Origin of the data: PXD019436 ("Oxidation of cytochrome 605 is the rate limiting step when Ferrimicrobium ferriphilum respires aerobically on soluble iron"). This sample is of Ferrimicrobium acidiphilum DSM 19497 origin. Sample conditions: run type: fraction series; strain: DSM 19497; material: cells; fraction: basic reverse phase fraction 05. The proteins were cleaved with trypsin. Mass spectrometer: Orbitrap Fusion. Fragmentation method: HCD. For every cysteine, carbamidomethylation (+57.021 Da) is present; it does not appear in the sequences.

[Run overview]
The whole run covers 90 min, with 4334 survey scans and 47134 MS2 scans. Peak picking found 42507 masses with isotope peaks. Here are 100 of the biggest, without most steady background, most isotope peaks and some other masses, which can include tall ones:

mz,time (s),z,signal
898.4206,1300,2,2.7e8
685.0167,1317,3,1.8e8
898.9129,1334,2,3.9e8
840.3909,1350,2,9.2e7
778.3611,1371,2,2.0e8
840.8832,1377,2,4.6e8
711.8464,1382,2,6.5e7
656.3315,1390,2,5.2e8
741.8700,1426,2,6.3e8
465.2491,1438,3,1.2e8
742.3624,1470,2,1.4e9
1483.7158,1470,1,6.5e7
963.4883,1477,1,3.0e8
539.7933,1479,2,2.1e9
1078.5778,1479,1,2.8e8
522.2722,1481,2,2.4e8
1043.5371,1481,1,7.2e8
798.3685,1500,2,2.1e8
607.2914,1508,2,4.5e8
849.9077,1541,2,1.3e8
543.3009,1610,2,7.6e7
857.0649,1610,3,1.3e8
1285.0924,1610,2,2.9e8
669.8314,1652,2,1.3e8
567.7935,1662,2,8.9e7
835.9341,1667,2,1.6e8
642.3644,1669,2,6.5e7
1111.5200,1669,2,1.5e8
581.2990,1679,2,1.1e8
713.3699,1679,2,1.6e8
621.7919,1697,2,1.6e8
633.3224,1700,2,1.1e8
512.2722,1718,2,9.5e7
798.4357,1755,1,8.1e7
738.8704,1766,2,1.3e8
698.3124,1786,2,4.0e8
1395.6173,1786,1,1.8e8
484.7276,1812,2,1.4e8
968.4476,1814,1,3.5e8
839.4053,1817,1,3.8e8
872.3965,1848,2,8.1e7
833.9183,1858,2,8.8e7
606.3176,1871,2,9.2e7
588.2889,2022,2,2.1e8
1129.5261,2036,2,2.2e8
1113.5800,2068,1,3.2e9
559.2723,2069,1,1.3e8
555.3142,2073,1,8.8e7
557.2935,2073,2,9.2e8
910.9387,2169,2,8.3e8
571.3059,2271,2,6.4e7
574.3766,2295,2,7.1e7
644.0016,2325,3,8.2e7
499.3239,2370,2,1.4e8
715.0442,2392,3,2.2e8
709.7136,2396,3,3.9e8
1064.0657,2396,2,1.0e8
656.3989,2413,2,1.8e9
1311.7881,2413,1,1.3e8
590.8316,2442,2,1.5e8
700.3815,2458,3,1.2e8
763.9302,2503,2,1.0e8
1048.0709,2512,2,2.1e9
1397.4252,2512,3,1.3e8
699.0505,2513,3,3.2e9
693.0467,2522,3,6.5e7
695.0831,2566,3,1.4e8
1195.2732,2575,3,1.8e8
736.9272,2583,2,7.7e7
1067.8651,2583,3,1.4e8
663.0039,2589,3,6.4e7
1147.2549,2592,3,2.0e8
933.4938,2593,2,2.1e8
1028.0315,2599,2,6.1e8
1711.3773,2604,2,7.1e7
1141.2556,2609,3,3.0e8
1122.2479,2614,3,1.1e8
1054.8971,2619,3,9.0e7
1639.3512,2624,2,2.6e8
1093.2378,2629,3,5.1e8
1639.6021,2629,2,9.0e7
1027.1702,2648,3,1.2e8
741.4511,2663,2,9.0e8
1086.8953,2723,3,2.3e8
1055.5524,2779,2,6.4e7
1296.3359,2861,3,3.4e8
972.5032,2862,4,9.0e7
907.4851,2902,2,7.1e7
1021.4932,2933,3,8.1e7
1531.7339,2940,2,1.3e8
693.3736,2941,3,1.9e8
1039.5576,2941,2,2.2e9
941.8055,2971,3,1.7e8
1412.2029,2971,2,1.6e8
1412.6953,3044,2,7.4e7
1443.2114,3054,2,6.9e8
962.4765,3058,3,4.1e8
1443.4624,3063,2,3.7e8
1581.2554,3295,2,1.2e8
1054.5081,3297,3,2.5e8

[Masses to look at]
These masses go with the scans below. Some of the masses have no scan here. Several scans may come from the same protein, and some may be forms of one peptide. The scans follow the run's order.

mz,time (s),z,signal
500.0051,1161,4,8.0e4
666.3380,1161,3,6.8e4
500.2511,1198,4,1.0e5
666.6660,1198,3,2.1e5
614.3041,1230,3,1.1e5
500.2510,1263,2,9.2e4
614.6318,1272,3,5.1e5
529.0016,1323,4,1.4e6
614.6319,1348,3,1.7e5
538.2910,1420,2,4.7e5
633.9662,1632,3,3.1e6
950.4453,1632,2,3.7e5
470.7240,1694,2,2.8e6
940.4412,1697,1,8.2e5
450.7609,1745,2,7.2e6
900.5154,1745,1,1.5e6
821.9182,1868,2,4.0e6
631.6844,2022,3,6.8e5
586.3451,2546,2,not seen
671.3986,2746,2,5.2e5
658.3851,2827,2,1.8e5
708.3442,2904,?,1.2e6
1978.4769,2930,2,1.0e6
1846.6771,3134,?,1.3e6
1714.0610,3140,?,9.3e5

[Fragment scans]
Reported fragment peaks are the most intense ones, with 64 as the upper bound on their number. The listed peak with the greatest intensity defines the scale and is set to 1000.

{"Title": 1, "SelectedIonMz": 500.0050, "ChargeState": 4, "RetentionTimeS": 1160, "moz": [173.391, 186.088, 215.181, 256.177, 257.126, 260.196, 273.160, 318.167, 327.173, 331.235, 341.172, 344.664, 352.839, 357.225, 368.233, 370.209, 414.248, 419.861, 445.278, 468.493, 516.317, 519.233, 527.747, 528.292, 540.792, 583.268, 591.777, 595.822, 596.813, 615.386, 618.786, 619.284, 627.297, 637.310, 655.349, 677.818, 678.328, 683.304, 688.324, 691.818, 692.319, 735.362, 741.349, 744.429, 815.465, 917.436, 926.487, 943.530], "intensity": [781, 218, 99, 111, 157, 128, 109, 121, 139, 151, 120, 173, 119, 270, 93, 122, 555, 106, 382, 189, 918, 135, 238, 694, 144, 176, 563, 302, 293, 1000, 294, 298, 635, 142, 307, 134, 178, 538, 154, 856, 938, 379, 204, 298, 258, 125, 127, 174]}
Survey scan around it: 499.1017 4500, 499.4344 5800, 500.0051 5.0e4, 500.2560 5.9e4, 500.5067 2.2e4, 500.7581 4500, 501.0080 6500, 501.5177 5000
Peptide: RVTGNCTQHQAEVANAIK (very high)
From: Small ribosomal subunit protein bS18 (rpsR, A0A0D8FV83)
Fragment matches:
186.088	int AN
256.177	b2
257.126	int ANA
260.196	y2
331.235	y3
344.664	b6^2
357.225	b3
370.209	int ANAI
414.248	b4
445.278	y4
516.317	y5
519.233	b9-NH3^2
527.747	b9^2
528.292	b5
540.792	y10^2
583.268	b10-NH3^2
591.777	b10^2
595.822	y11-H2O^2
615.386	y6
618.786	b11-NH3^2
619.284	b11-NH3^2+i
627.297	b11^2
655.349	y12^2
683.304	b12-NH3^2
688.324	b6
691.818	b12^2
692.319	b12^2+i
735.362	y13^2
741.349	b13^2
744.429	y7
815.465	y8
917.436	b8
926.487	y9-NH3
943.530	y9

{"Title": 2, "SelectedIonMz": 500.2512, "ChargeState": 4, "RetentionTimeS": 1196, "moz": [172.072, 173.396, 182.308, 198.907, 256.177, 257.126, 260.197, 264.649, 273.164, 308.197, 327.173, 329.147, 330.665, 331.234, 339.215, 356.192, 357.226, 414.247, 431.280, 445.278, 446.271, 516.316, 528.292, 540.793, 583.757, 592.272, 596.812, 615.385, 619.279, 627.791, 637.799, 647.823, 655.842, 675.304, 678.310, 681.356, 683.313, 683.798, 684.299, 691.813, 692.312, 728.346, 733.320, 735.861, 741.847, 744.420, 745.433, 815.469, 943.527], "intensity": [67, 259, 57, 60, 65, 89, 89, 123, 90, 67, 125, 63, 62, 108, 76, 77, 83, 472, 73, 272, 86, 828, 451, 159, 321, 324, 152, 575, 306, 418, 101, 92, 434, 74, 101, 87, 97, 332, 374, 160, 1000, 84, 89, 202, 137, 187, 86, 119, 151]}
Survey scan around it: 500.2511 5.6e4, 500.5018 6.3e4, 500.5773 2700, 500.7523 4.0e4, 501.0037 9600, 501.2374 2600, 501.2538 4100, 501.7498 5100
Against scan 1, this peptide measures about 0.98 Da heavier. Shared peaks include scan 1's y3, y4, y5, y6, y7, y8, y9 and y10^2. Moved by the same mass, divided by the ion's charge: that scan's b10^2 to 592.272, b11^2 to 627.791, b12^2 to 692.312, b13^2 to 741.847, y12^2 to 655.842.
Peptide: RVTGNCTQ[Deamidated]HQAEVANAIK (high)
From: Small ribosomal subunit protein bS18 (rpsR, A0A0D8FV83)
Fragment matches:
172.072	int GN
256.177	b2
257.126	int ANA
260.197	y2
264.649	b5^2
308.197	y6^2
329.147	int QAE
331.234	y3
339.215	b3-H2O
356.192	int VANA
357.226	b3
414.247	b4
445.278	y4
516.316	y5
528.292	b5
540.793	y10^2
583.757	b10-NH3^2
592.272	b10^2
596.812	y11-NH3^2
615.385	y6
619.279	b11-NH3^2
627.791	b11^2
655.842	y12^2
683.313	b12-H2O^2
683.798	b12-NH3^2
684.299	b12-NH3^2+i
692.312	b12^2
733.320	b13-NH3^2
735.861	y13^2
741.847	b13^2
744.420	y7
815.469	y8
943.527	y9

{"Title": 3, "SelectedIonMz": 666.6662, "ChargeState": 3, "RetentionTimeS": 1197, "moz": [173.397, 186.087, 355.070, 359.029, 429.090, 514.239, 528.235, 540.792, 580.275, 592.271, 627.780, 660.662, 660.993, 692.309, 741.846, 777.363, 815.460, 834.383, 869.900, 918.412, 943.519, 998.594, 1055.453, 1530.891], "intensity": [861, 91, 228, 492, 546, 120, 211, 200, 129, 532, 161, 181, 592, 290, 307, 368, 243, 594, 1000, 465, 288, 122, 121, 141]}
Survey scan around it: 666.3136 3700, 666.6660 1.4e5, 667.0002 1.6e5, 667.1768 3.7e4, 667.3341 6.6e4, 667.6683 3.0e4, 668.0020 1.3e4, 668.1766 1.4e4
The same neutral mass as scan 2, at another charge and at about the same time. The peaks in common include that scan's b10^2, b11^2, b12^2, b13^2, y8, y9 and y10^2.
Peptide: RVTGNCTQ[Deamidated]HQAEVANAIK (moderate); or RVTGN[Deamidated]CTQHQAEVANAIK (very low)
Localization is not certain.
From: Small ribosomal subunit protein bS18 (rpsR, A0A0D8FV83)
Fragment matches under the best match:
186.087	int AN
528.235	b9^2
540.792	y10^2
592.271	b10^2
627.780	b11^2
660.662	precursor-H2O^3
660.993	precursor-NH3^3
692.309	b12^2
741.846	b13^2
777.363	b14^2
815.460	y8
834.383	b15^2
869.900	b16^2
918.412	b8
943.519	y9
1055.453	b9

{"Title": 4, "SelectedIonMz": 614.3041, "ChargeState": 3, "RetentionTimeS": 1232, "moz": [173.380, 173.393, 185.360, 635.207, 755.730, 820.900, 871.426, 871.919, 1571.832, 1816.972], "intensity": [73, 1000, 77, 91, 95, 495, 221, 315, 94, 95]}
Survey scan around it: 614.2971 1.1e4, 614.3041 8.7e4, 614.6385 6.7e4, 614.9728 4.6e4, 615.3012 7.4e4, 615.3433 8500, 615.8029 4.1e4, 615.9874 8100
Peptide: VTGNCTQHQAEVANAIK (low)
From: Small ribosomal subunit protein bS18 (rpsR, A0A0D8FV83), if the peptide is right
Fragment matches:
820.900	y15^2
871.426	y16^2

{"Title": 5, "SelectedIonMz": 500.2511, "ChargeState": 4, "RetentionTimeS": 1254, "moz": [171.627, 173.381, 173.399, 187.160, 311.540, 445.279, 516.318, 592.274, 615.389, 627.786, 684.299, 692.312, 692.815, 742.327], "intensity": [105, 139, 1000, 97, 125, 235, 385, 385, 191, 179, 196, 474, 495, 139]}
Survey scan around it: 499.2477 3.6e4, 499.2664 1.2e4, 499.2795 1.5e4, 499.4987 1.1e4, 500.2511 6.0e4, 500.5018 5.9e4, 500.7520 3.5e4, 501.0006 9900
Peptide: RVTGNCTQHQ[Deamidated]AEVANAIK (very low); or RVTGNCTQ[Deamidated]HQAEVANAIK (very low); or RVTGN[Deamidated]CTQHQAEVANAIK (very low)
Localization is not certain.
From: Small ribosomal subunit protein bS18 (rpsR, A0A0D8FV83)
Fragment matches under the best match:
445.279	y4
516.318	y5
592.274	b10^2
615.389	y6
627.786	b11^2
692.312	b12^2
692.815	b12^2+i

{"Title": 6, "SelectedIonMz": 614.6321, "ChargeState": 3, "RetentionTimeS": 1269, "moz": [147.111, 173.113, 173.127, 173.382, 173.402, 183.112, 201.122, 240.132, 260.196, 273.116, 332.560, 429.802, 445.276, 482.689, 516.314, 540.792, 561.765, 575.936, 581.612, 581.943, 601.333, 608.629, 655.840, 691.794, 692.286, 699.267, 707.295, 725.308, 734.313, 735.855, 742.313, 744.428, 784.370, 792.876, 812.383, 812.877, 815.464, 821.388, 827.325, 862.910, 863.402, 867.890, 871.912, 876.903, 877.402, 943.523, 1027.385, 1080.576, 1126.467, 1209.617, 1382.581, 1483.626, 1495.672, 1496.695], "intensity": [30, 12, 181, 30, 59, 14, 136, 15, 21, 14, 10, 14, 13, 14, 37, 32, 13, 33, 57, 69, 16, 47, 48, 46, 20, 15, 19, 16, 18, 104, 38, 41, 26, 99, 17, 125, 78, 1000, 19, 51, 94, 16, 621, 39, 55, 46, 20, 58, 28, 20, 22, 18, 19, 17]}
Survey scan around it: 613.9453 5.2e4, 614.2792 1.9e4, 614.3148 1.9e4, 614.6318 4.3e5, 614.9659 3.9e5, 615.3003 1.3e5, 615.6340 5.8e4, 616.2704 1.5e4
Relative to scan 2, the neutral mass is about 156.10 Da lighter. Recurring here: that scan's y4, y5, y7, y8, y9, y10^2, y12^2 and y13^2. Moved by the same mass: that scan's b3 to 201.122 (b2 here).
Peptide: VTGNCTQ[Deamidated]HQAEVANAIK (very high)
From: Small ribosomal subunit protein bS18 (rpsR, A0A0D8FV83)
Fragment matches:
147.111	y1
173.127	a2
183.112	b2-H2O
201.122	b2
240.132	b3-H2O
260.196	y2
445.276	y4
516.314	y5
540.792	y10^2
581.612	y16^3
581.943	y16^3+i
608.629	precursor-H2O^3
655.840	y12^2
735.855	y13^2
744.428	y7
784.370	y14-NH3^2
792.876	y14^2
812.383	y15-H2O^2
812.877	y15-NH3^2
815.464	y8
821.388	y15^2
862.910	y16-H2O^2
863.402	y16-NH3^2
871.912	y16^2
943.523	y9
1080.576	y10
1209.617	y11

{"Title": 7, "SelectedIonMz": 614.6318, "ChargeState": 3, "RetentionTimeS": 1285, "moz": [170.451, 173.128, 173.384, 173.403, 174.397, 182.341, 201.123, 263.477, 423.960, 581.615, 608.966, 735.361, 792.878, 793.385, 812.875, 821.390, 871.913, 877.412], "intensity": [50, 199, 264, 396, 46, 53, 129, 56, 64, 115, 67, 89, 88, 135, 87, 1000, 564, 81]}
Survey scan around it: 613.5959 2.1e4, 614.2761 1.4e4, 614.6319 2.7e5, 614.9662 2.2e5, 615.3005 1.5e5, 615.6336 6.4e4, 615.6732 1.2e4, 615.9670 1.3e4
Same precursor as scan 6 and at about the same time. A modification may sit on another residue here, which would move the fragments between the two sites. Recurring here: scan 6's b2, y14^2, y15^2, y16^2 and y16^3.
Peptide: VTGN[Deamidated]CTQHQAEVANAIK (low); or VTGNCTQHQAEVAN[Deamidated]AIK (very low); or VTGNCTQ[Deamidated]HQAEVANAIK (very low); or VTGNCTQHQ[Deamidated]AEVANAIK (very low)
Localization is not certain.
From: Small ribosomal subunit protein bS18 (rpsR, A0A0D8FV83)
Fragment matches under the best match:
173.128	a2
201.123	b2
581.615	y16^3
608.966	precursor-NH3^3
735.361	y13^2
792.878	y14^2
793.385	y14^2+i
812.875	y15-NH3^2
821.390	y15^2
871.913	y16^2

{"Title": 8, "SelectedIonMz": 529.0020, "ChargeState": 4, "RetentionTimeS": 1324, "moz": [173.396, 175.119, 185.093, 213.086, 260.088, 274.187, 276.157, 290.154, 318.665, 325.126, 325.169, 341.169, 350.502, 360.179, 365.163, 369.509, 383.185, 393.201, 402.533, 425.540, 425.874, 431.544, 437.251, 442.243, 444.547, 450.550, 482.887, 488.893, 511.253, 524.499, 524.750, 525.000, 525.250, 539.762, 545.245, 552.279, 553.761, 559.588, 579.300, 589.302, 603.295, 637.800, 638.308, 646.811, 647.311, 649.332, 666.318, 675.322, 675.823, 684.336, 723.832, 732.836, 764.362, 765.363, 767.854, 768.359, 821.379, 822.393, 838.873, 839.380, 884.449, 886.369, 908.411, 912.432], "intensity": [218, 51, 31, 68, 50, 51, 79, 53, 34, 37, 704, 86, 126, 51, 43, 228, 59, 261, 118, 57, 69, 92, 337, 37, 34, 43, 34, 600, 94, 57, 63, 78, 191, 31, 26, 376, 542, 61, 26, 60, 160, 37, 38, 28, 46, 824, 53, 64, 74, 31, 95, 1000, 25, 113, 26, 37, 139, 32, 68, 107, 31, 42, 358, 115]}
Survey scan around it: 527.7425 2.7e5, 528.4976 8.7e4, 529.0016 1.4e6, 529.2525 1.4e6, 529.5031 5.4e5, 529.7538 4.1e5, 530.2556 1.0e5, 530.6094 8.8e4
Peptide: VRGEHGEFHGVSGDPDYVR (very high)
From: General stress protein 69 (yhdN3, A0A0D8FR33)
Fragment matches:
175.119	y1
185.093	int DP-CO
213.086	int DP
260.088	int SGD
274.187	y2
290.154	b5^2
318.665	b6^2
325.169	y5^2
350.502	b9^3
369.509	b10^3
383.185	b7^2
402.533	b11^3
431.544	b12^3
437.251	y3
442.243	b4
450.550	b13^3
488.893	b14^3
524.499	precursor-H2O^4
524.750	precursor-NH3^4
525.000	precursor-NH3^4+i
525.250	b9^2
545.245	b10-NH3^2
552.279	y4
553.761	b10^2
559.588	b16^3
579.300	b5
603.295	b11^2
637.800	b12-H2O^2
638.308	b12-H2O^2+i
646.811	b12^2
649.332	y5
666.318	b13-H2O^2
675.322	b13^2
675.823	b13^2+i
723.832	b14-H2O^2
732.836	b14^2
764.362	y6
765.363	b7
767.854	y14^2
768.359	y14^2+i
821.379	y7
838.873	b16^2
839.380	b16^2+i
908.411	y8
912.432	b8

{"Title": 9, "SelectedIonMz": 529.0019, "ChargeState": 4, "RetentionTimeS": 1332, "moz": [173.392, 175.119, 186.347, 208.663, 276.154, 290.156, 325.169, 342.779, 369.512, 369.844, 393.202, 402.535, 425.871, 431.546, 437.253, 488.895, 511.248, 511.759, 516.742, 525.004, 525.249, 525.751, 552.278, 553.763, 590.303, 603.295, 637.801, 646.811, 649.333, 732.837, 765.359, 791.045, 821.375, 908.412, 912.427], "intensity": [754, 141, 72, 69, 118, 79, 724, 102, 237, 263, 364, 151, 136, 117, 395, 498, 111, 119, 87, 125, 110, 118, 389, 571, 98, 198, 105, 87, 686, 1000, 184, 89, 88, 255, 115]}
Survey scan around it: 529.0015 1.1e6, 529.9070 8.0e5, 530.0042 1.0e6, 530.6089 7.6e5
The same precursor as scan 8 and at about the same time. The peaks in common include scan 8's b14^3, y1, y3, y4, y5, y5^2, y7 and y8.
Peptide: VRGEHGEFHGVSGDPDYVR (very high)
From: General stress protein 69 (yhdN3, A0A0D8FR33)
Fragment matches:
175.119	y1
290.156	b5^2
325.169	y5^2
369.512	b10^3
369.844	b10^3+i
402.535	b11^3
431.546	b12^3
437.253	y3
488.895	b14^3
516.742	b9-NH3^2
525.249	b9^2
525.751	b9^2+i
552.278	y4
553.763	b10^2
603.295	b11^2
637.801	b12-H2O^2
646.811	b12^2
649.333	y5
732.837	b14^2
765.359	b7
821.375	y7
908.412	y8
912.427	b8

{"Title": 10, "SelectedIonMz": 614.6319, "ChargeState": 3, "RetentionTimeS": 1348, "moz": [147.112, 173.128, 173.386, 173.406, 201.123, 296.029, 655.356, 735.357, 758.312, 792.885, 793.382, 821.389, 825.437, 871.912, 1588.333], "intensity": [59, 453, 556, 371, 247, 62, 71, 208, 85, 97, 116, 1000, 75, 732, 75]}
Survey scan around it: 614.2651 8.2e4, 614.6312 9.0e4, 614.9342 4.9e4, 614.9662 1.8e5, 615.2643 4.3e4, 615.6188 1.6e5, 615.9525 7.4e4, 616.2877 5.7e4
The same precursor as scan 6. A modification may sit on another residue here, which would move the fragments between the two sites. Shared peaks include that scan's b2, y1, y14^2, y15^2 and y16^2.
Peptide: VTGN[Deamidated]CTQHQAEVANAIK (moderate)
From: Small ribosomal subunit protein bS18 (rpsR, A0A0D8FV83), if the peptide is right
Fragment matches:
147.112	y1
173.128	a2
201.123	b2
655.356	y12^2
735.357	y13^2
792.885	y14^2
793.382	y14^2+i
821.389	y15^2
871.912	y16^2

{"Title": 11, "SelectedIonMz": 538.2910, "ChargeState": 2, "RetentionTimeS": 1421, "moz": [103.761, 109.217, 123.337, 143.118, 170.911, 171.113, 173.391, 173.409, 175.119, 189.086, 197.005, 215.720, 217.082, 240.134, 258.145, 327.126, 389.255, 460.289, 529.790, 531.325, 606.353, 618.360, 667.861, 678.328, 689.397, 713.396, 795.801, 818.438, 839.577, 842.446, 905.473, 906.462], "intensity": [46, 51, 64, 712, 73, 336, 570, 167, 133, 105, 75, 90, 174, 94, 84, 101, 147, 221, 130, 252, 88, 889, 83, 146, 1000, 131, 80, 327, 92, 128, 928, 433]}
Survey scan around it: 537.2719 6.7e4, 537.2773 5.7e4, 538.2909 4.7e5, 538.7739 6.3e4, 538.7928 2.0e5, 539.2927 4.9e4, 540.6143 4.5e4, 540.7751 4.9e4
Peptide: GLSEASAATIR (very high)
From: General stress protein 69 (yhdN3, A0A0D8FR33)
Fragment matches:
143.118	a2
171.113	b2
175.119	y1
189.086	int SE-CO
217.082	int SE
240.134	b3-H2O
258.145	b3
389.255	y3
460.289	y4
531.325	y5
618.360	y6
689.397	y7
818.438	y8
905.473	y9

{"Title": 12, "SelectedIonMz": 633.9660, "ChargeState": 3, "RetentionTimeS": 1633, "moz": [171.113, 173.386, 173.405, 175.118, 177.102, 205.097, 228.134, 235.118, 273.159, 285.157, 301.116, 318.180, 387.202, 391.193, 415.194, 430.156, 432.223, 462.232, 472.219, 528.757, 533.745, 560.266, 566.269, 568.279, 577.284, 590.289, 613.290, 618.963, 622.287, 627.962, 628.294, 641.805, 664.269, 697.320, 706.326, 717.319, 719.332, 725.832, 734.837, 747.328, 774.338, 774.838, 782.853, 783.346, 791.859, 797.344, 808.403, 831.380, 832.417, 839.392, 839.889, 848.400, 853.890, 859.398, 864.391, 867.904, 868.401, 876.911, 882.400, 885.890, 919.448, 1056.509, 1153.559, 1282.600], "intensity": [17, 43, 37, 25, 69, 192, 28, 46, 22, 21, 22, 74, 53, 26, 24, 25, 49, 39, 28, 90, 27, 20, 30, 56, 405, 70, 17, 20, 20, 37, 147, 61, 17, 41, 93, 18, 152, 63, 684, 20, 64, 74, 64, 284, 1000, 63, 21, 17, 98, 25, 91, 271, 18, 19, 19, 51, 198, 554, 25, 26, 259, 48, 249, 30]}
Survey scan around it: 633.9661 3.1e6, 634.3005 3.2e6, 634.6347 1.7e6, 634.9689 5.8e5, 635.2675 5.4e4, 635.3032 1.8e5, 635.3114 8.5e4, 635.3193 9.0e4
Peptide: FGLNGEEPHSIEQASER (very high)
From: RNA polymerase sigma factor SigB (sigB, A0A0D8FSN5)
Fragment matches:
171.113	int GL
175.118	y1
177.102	a2
205.097	b2
228.134	int LN
235.118	int PH
285.157	int GLN
301.116	int NGE
318.180	b3
391.193	y3
415.194	b4-NH3
430.156	int NGEE
432.223	b4
462.232	y4
472.219	b5-NH3
528.757	y9^2
568.279	y10-H2O^2
577.284	y10^2
590.289	y5
627.962	precursor-H2O^3
628.294	precursor-NH3^3
641.805	y11^2
697.320	y12-H2O^2
706.326	y12^2
719.332	y6
725.832	y13-H2O^2
734.837	y13^2
747.328	b7
782.853	y14-H2O^2
783.346	y14-NH3^2
791.859	y14^2
832.417	y7
839.392	y15-H2O^2
839.889	y15-NH3^2
848.400	y15^2
867.904	y16-H2O^2
868.401	y16-NH3^2
876.911	y16^2
919.448	y8
1056.509	y9
1153.559	y10
1282.600	y11

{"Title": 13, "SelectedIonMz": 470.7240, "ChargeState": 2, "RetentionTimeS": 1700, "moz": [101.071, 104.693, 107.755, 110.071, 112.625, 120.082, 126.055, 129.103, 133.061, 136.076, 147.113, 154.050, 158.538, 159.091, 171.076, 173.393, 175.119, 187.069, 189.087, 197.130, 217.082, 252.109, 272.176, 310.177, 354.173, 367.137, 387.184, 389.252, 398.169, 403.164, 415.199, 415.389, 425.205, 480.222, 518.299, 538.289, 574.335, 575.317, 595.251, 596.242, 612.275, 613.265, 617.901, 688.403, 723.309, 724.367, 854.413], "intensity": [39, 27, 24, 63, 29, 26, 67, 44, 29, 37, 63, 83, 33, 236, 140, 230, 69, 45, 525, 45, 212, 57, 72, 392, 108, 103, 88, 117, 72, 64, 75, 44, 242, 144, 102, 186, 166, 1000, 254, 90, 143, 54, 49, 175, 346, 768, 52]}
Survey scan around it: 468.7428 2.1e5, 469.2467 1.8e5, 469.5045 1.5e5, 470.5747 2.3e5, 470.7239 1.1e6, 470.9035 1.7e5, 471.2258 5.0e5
Peptide: SEWIDYK (high)
From: Small ribosomal subunit protein bS18 (rpsR, A0A0D8FV83)
Fragment matches:
129.103	y1-H2O
136.076	imm. Y
147.113	y1
159.091	imm. W
189.087	a2
217.082	b2
310.177	y2
354.173	y5-NH3^2
403.164	b3
415.199	int WID
425.205	y3
538.289	y4
613.265	b5-H2O
724.367	y5

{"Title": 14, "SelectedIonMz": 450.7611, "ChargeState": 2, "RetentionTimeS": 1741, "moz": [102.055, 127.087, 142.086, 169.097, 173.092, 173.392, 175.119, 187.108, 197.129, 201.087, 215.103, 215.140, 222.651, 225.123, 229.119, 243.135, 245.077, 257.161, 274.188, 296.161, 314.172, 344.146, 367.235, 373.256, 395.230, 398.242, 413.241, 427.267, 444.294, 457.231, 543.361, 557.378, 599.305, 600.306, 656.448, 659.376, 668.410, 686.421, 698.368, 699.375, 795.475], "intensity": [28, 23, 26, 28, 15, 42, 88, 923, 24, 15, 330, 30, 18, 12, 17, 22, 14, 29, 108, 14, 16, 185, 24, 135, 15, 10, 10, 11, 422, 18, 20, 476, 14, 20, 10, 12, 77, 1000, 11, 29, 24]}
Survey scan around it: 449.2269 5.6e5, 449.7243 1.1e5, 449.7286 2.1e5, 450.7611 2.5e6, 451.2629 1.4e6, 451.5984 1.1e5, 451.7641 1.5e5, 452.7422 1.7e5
Peptide: DVELAVVR (very high)
From: Adenylosuccinate lyase (purB, A0A0D8FWF8)
Fragment matches:
102.055	imm. E
175.119	y1
187.108	a2
215.103	b2
215.140	int EL-CO
222.651	y4^2
225.123	int EL-H2O
229.119	int VE
243.135	int EL
257.161	y2-NH3
274.188	y2
296.161	int ELA-H2O
314.172	int ELA
344.146	b3
373.256	y3
413.241	int VELA
427.267	y4-NH3
444.294	y4
457.231	b4
557.378	y5
668.410	y6-H2O
686.421	y6

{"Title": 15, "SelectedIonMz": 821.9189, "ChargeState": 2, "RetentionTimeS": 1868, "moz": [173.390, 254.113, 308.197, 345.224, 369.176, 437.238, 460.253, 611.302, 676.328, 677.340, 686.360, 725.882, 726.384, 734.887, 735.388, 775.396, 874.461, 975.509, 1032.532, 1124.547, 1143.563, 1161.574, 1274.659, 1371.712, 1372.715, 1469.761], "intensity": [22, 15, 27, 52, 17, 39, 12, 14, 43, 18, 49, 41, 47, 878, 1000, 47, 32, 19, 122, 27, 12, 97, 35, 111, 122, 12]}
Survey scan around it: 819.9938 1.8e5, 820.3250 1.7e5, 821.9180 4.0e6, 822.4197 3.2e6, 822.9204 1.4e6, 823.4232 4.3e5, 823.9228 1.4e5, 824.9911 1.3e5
Peptide: SSPPIEGTVVSEDLGR (very high)
From: RNA polymerase sigma factor SigB (sigB, A0A0D8FSN5)
Fragment matches:
254.113	b3-H2O
308.197	int PPI
345.224	y3
369.176	b4
437.238	int PPIE
460.253	y4
611.302	b6
676.328	y6
686.360	y13^2
725.882	y14-H2O^2
726.384	y14-H2O^2+i
734.887	y14^2
735.388	y14^2+i
775.396	y7
874.461	y8
975.509	y9
1032.532	y10
1143.563	y11-H2O
1161.574	y11
1274.659	y12
1371.712	y13
1372.715	y13+i

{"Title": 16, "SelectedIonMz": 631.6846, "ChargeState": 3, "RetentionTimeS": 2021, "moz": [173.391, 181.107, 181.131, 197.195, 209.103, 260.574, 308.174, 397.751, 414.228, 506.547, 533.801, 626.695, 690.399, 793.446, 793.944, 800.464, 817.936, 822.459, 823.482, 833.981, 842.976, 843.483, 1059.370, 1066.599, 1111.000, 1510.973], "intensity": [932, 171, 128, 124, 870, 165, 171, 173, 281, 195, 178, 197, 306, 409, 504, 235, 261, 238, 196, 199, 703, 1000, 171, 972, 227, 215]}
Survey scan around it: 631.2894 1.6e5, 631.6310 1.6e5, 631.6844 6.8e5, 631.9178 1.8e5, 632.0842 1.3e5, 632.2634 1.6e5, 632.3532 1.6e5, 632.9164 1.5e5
Peptide: AHVTAPLHPFTFASVGIK (high)
From: Low-affinity putrescine importer PlaP (plaP1, A0A0D8FVG0)
Fragment matches:
181.107	a2
209.103	b2
308.174	b3
414.228	b8^2
533.801	y10^2
690.399	b7
793.446	y15^2
793.944	y15^2+i
822.459	y8
833.981	y16-H2O^2
842.976	y16^2
843.483	y16^2+i
1066.599	y10

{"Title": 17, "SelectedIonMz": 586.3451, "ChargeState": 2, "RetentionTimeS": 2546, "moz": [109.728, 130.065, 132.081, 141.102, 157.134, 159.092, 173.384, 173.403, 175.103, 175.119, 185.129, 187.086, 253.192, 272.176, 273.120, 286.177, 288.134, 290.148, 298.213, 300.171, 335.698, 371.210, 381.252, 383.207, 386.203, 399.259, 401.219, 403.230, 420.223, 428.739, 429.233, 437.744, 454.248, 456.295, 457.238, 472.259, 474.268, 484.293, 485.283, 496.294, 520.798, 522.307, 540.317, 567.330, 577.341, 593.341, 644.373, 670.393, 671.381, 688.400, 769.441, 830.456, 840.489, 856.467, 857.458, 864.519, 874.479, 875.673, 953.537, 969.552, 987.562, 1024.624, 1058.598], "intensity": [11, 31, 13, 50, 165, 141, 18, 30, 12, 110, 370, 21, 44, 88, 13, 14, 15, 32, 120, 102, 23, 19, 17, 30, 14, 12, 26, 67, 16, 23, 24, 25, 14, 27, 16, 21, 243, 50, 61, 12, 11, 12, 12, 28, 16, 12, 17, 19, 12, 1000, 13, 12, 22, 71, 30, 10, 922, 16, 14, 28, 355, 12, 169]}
Peptide: LALWTLALDR (very high)
From: Adenylosuccinate lyase (purB, A0A0D8FWF8)
Fragment matches:
157.134	a2
159.092	imm. W
175.119	y1
185.129	b2
272.176	int LW-CO
273.120	y2-NH3
286.177	int TLA
288.134	int WT
290.148	y2
298.213	b3
300.171	int LW
335.698	y6-H2O^2
371.210	int ALW
383.207	int LWT-H2O
386.203	y3-NH3
399.259	int TLAL
401.219	int LWT
403.230	y3
428.739	y7-H2O^2
429.233	y7-NH3^2
437.744	y7^2
456.295	a4
457.238	y4-NH3
472.259	int ALWT
474.268	y4
484.293	b4
485.283	y8-H2O^2
520.798	y9-H2O^2
567.330	b5-H2O
577.341	precursor-H2O^2
670.393	y6-H2O
688.400	y6
856.467	y7-H2O
857.458	y7-NH3
874.479	y7
969.552	y8-H2O
987.562	y8
1058.598	y9

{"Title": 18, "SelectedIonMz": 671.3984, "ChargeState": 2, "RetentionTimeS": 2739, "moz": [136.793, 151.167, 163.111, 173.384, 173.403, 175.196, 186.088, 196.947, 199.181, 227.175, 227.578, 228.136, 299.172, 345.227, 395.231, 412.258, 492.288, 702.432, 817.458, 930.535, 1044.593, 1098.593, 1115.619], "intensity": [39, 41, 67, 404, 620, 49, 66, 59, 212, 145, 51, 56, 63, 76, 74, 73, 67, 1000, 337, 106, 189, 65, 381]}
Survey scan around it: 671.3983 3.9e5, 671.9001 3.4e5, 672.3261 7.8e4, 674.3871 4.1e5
Peptide: LLANLDPLFGRL (very high)
From: Adenylosuccinate lyase (purB, A0A0D8FWF8)
Fragment matches:
186.088	int AN
199.181	a2
227.175	b2
228.136	int NL
299.172	int LAN
345.227	y3
395.231	b4-NH3
412.258	b4
492.288	y4
702.432	y6
817.458	y7
930.535	y8
1044.593	y9
1098.593	y10-NH3
1115.619	y10

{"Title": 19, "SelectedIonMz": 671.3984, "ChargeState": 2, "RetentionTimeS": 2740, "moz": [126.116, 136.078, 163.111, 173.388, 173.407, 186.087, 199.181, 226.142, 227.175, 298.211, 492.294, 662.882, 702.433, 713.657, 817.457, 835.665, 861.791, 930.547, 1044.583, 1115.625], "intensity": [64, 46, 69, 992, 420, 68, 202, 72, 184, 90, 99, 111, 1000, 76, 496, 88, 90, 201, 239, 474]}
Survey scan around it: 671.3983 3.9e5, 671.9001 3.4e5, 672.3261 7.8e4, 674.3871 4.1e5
Same precursor as scan 18 and at about the same time. Recurring here: that scan's b2, y4, y6, y7, y8, y9 and y10.
Peptide: LLANLDPLFGRL (very high)
From: Adenylosuccinate lyase (purB, A0A0D8FWF8)
Fragment matches:
186.087	int AN
199.181	a2
227.175	b2
298.211	b3
492.294	y4
662.882	precursor-NH3^2
702.433	y6
817.457	y7
930.547	y8
1044.583	y9
1115.625	y10

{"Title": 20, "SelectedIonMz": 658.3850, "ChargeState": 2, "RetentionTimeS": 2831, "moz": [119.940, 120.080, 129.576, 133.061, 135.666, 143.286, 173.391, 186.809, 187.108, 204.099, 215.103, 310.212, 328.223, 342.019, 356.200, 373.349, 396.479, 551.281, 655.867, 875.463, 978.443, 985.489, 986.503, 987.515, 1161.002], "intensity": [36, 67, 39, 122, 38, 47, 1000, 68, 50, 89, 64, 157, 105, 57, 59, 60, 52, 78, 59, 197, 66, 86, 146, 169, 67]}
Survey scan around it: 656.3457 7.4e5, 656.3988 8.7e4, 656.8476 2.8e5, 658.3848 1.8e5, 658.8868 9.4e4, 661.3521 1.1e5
Peptide: LLTIPAGVISFAN (high)
From: Mycothiol-dependent maleylpyruvate isomerase metal-binding domain-containing protein (FEAC_10600, A0A0D8FV24)
Fragment matches:
120.080	imm. F
133.061	y1
204.099	y2
310.212	b3-H2O
328.223	b3
551.281	y5
875.463	y9

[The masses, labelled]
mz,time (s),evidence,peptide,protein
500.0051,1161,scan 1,RVTGNCTQHQAEVANAIK,rpsR
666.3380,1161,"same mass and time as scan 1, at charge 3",RVTGNCTQHQAEVANAIK,rpsR
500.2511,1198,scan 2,RVTGNCTQ[Deamidated]HQAEVANAIK,rpsR
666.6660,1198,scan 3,RVTGNCTQ[Deamidated]HQAEVANAIK (site uncertain),rpsR
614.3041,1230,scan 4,VTGNCTQHQAEVANAIK (uncertain),"rpsR, if the peptide is right"
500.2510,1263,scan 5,RVTGNCTQHQ[Deamidated]AEVANAIK (site uncertain),rpsR
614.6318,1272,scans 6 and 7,VTGNCTQ[Deamidated]HQAEVANAIK,rpsR
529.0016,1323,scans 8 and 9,VRGEHGEFHGVSGDPDYVR,yhdN3
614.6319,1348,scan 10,VTGN[Deamidated]CTQHQAEVANAIK (uncertain),"rpsR, if the peptide is right"
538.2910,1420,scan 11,GLSEASAATIR,yhdN3
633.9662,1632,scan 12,FGLNGEEPHSIEQASER,sigB
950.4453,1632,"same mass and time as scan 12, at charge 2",FGLNGEEPHSIEQASER,sigB
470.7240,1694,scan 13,SEWIDYK,rpsR
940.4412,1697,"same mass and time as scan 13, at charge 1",SEWIDYK,rpsR
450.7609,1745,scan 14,DVELAVVR,purB
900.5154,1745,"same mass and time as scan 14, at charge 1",DVELAVVR,purB
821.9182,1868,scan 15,SSPPIEGTVVSEDLGR,sigB
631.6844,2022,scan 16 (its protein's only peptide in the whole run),AHVTAPLHPFTFASVGIK,plaP1 (rests on one peptide)
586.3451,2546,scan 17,LALWTLALDR,purB
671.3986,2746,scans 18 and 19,LLANLDPLFGRL,purB
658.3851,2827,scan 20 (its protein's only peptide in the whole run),LLTIPAGVISFAN,Mycothiol-dependent maleylpyruvate isomerase metal-binding domain-containing protein (A0A0D8FV24) (rests on one peptide)
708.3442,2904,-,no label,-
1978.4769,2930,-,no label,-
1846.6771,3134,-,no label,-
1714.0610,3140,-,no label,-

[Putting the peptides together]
- Scans 1, 2, 3, 5, 6, 7 and 13: 3 peptides of Small ribosomal subunit protein bS18 (rpsR, A0A0D8FV83). These scans cover residues 34-40 and 59-76 of its 135 residues. Scans 4 and 10 may belong here too.
- Scans 8, 9 and 11: 2 peptides of General stress protein 69 (yhdN3, A0A0D8FR33). These scans cover residues 85-103 and 152-162 of its 326 residues.
- Scans 12 and 15: 2 peptides of RNA polymerase sigma factor SigB (sigB, A0A0D8FSN5). These scans cover residues 339-354 and 375-391 of its 426 residues.
- Scans 14, 17, 18 and 19: 3 peptides of Adenylosuccinate lyase (purB, A0A0D8FWF8). These scans cover residues 25-32, 159-168 and 419-430 of its 442 residues.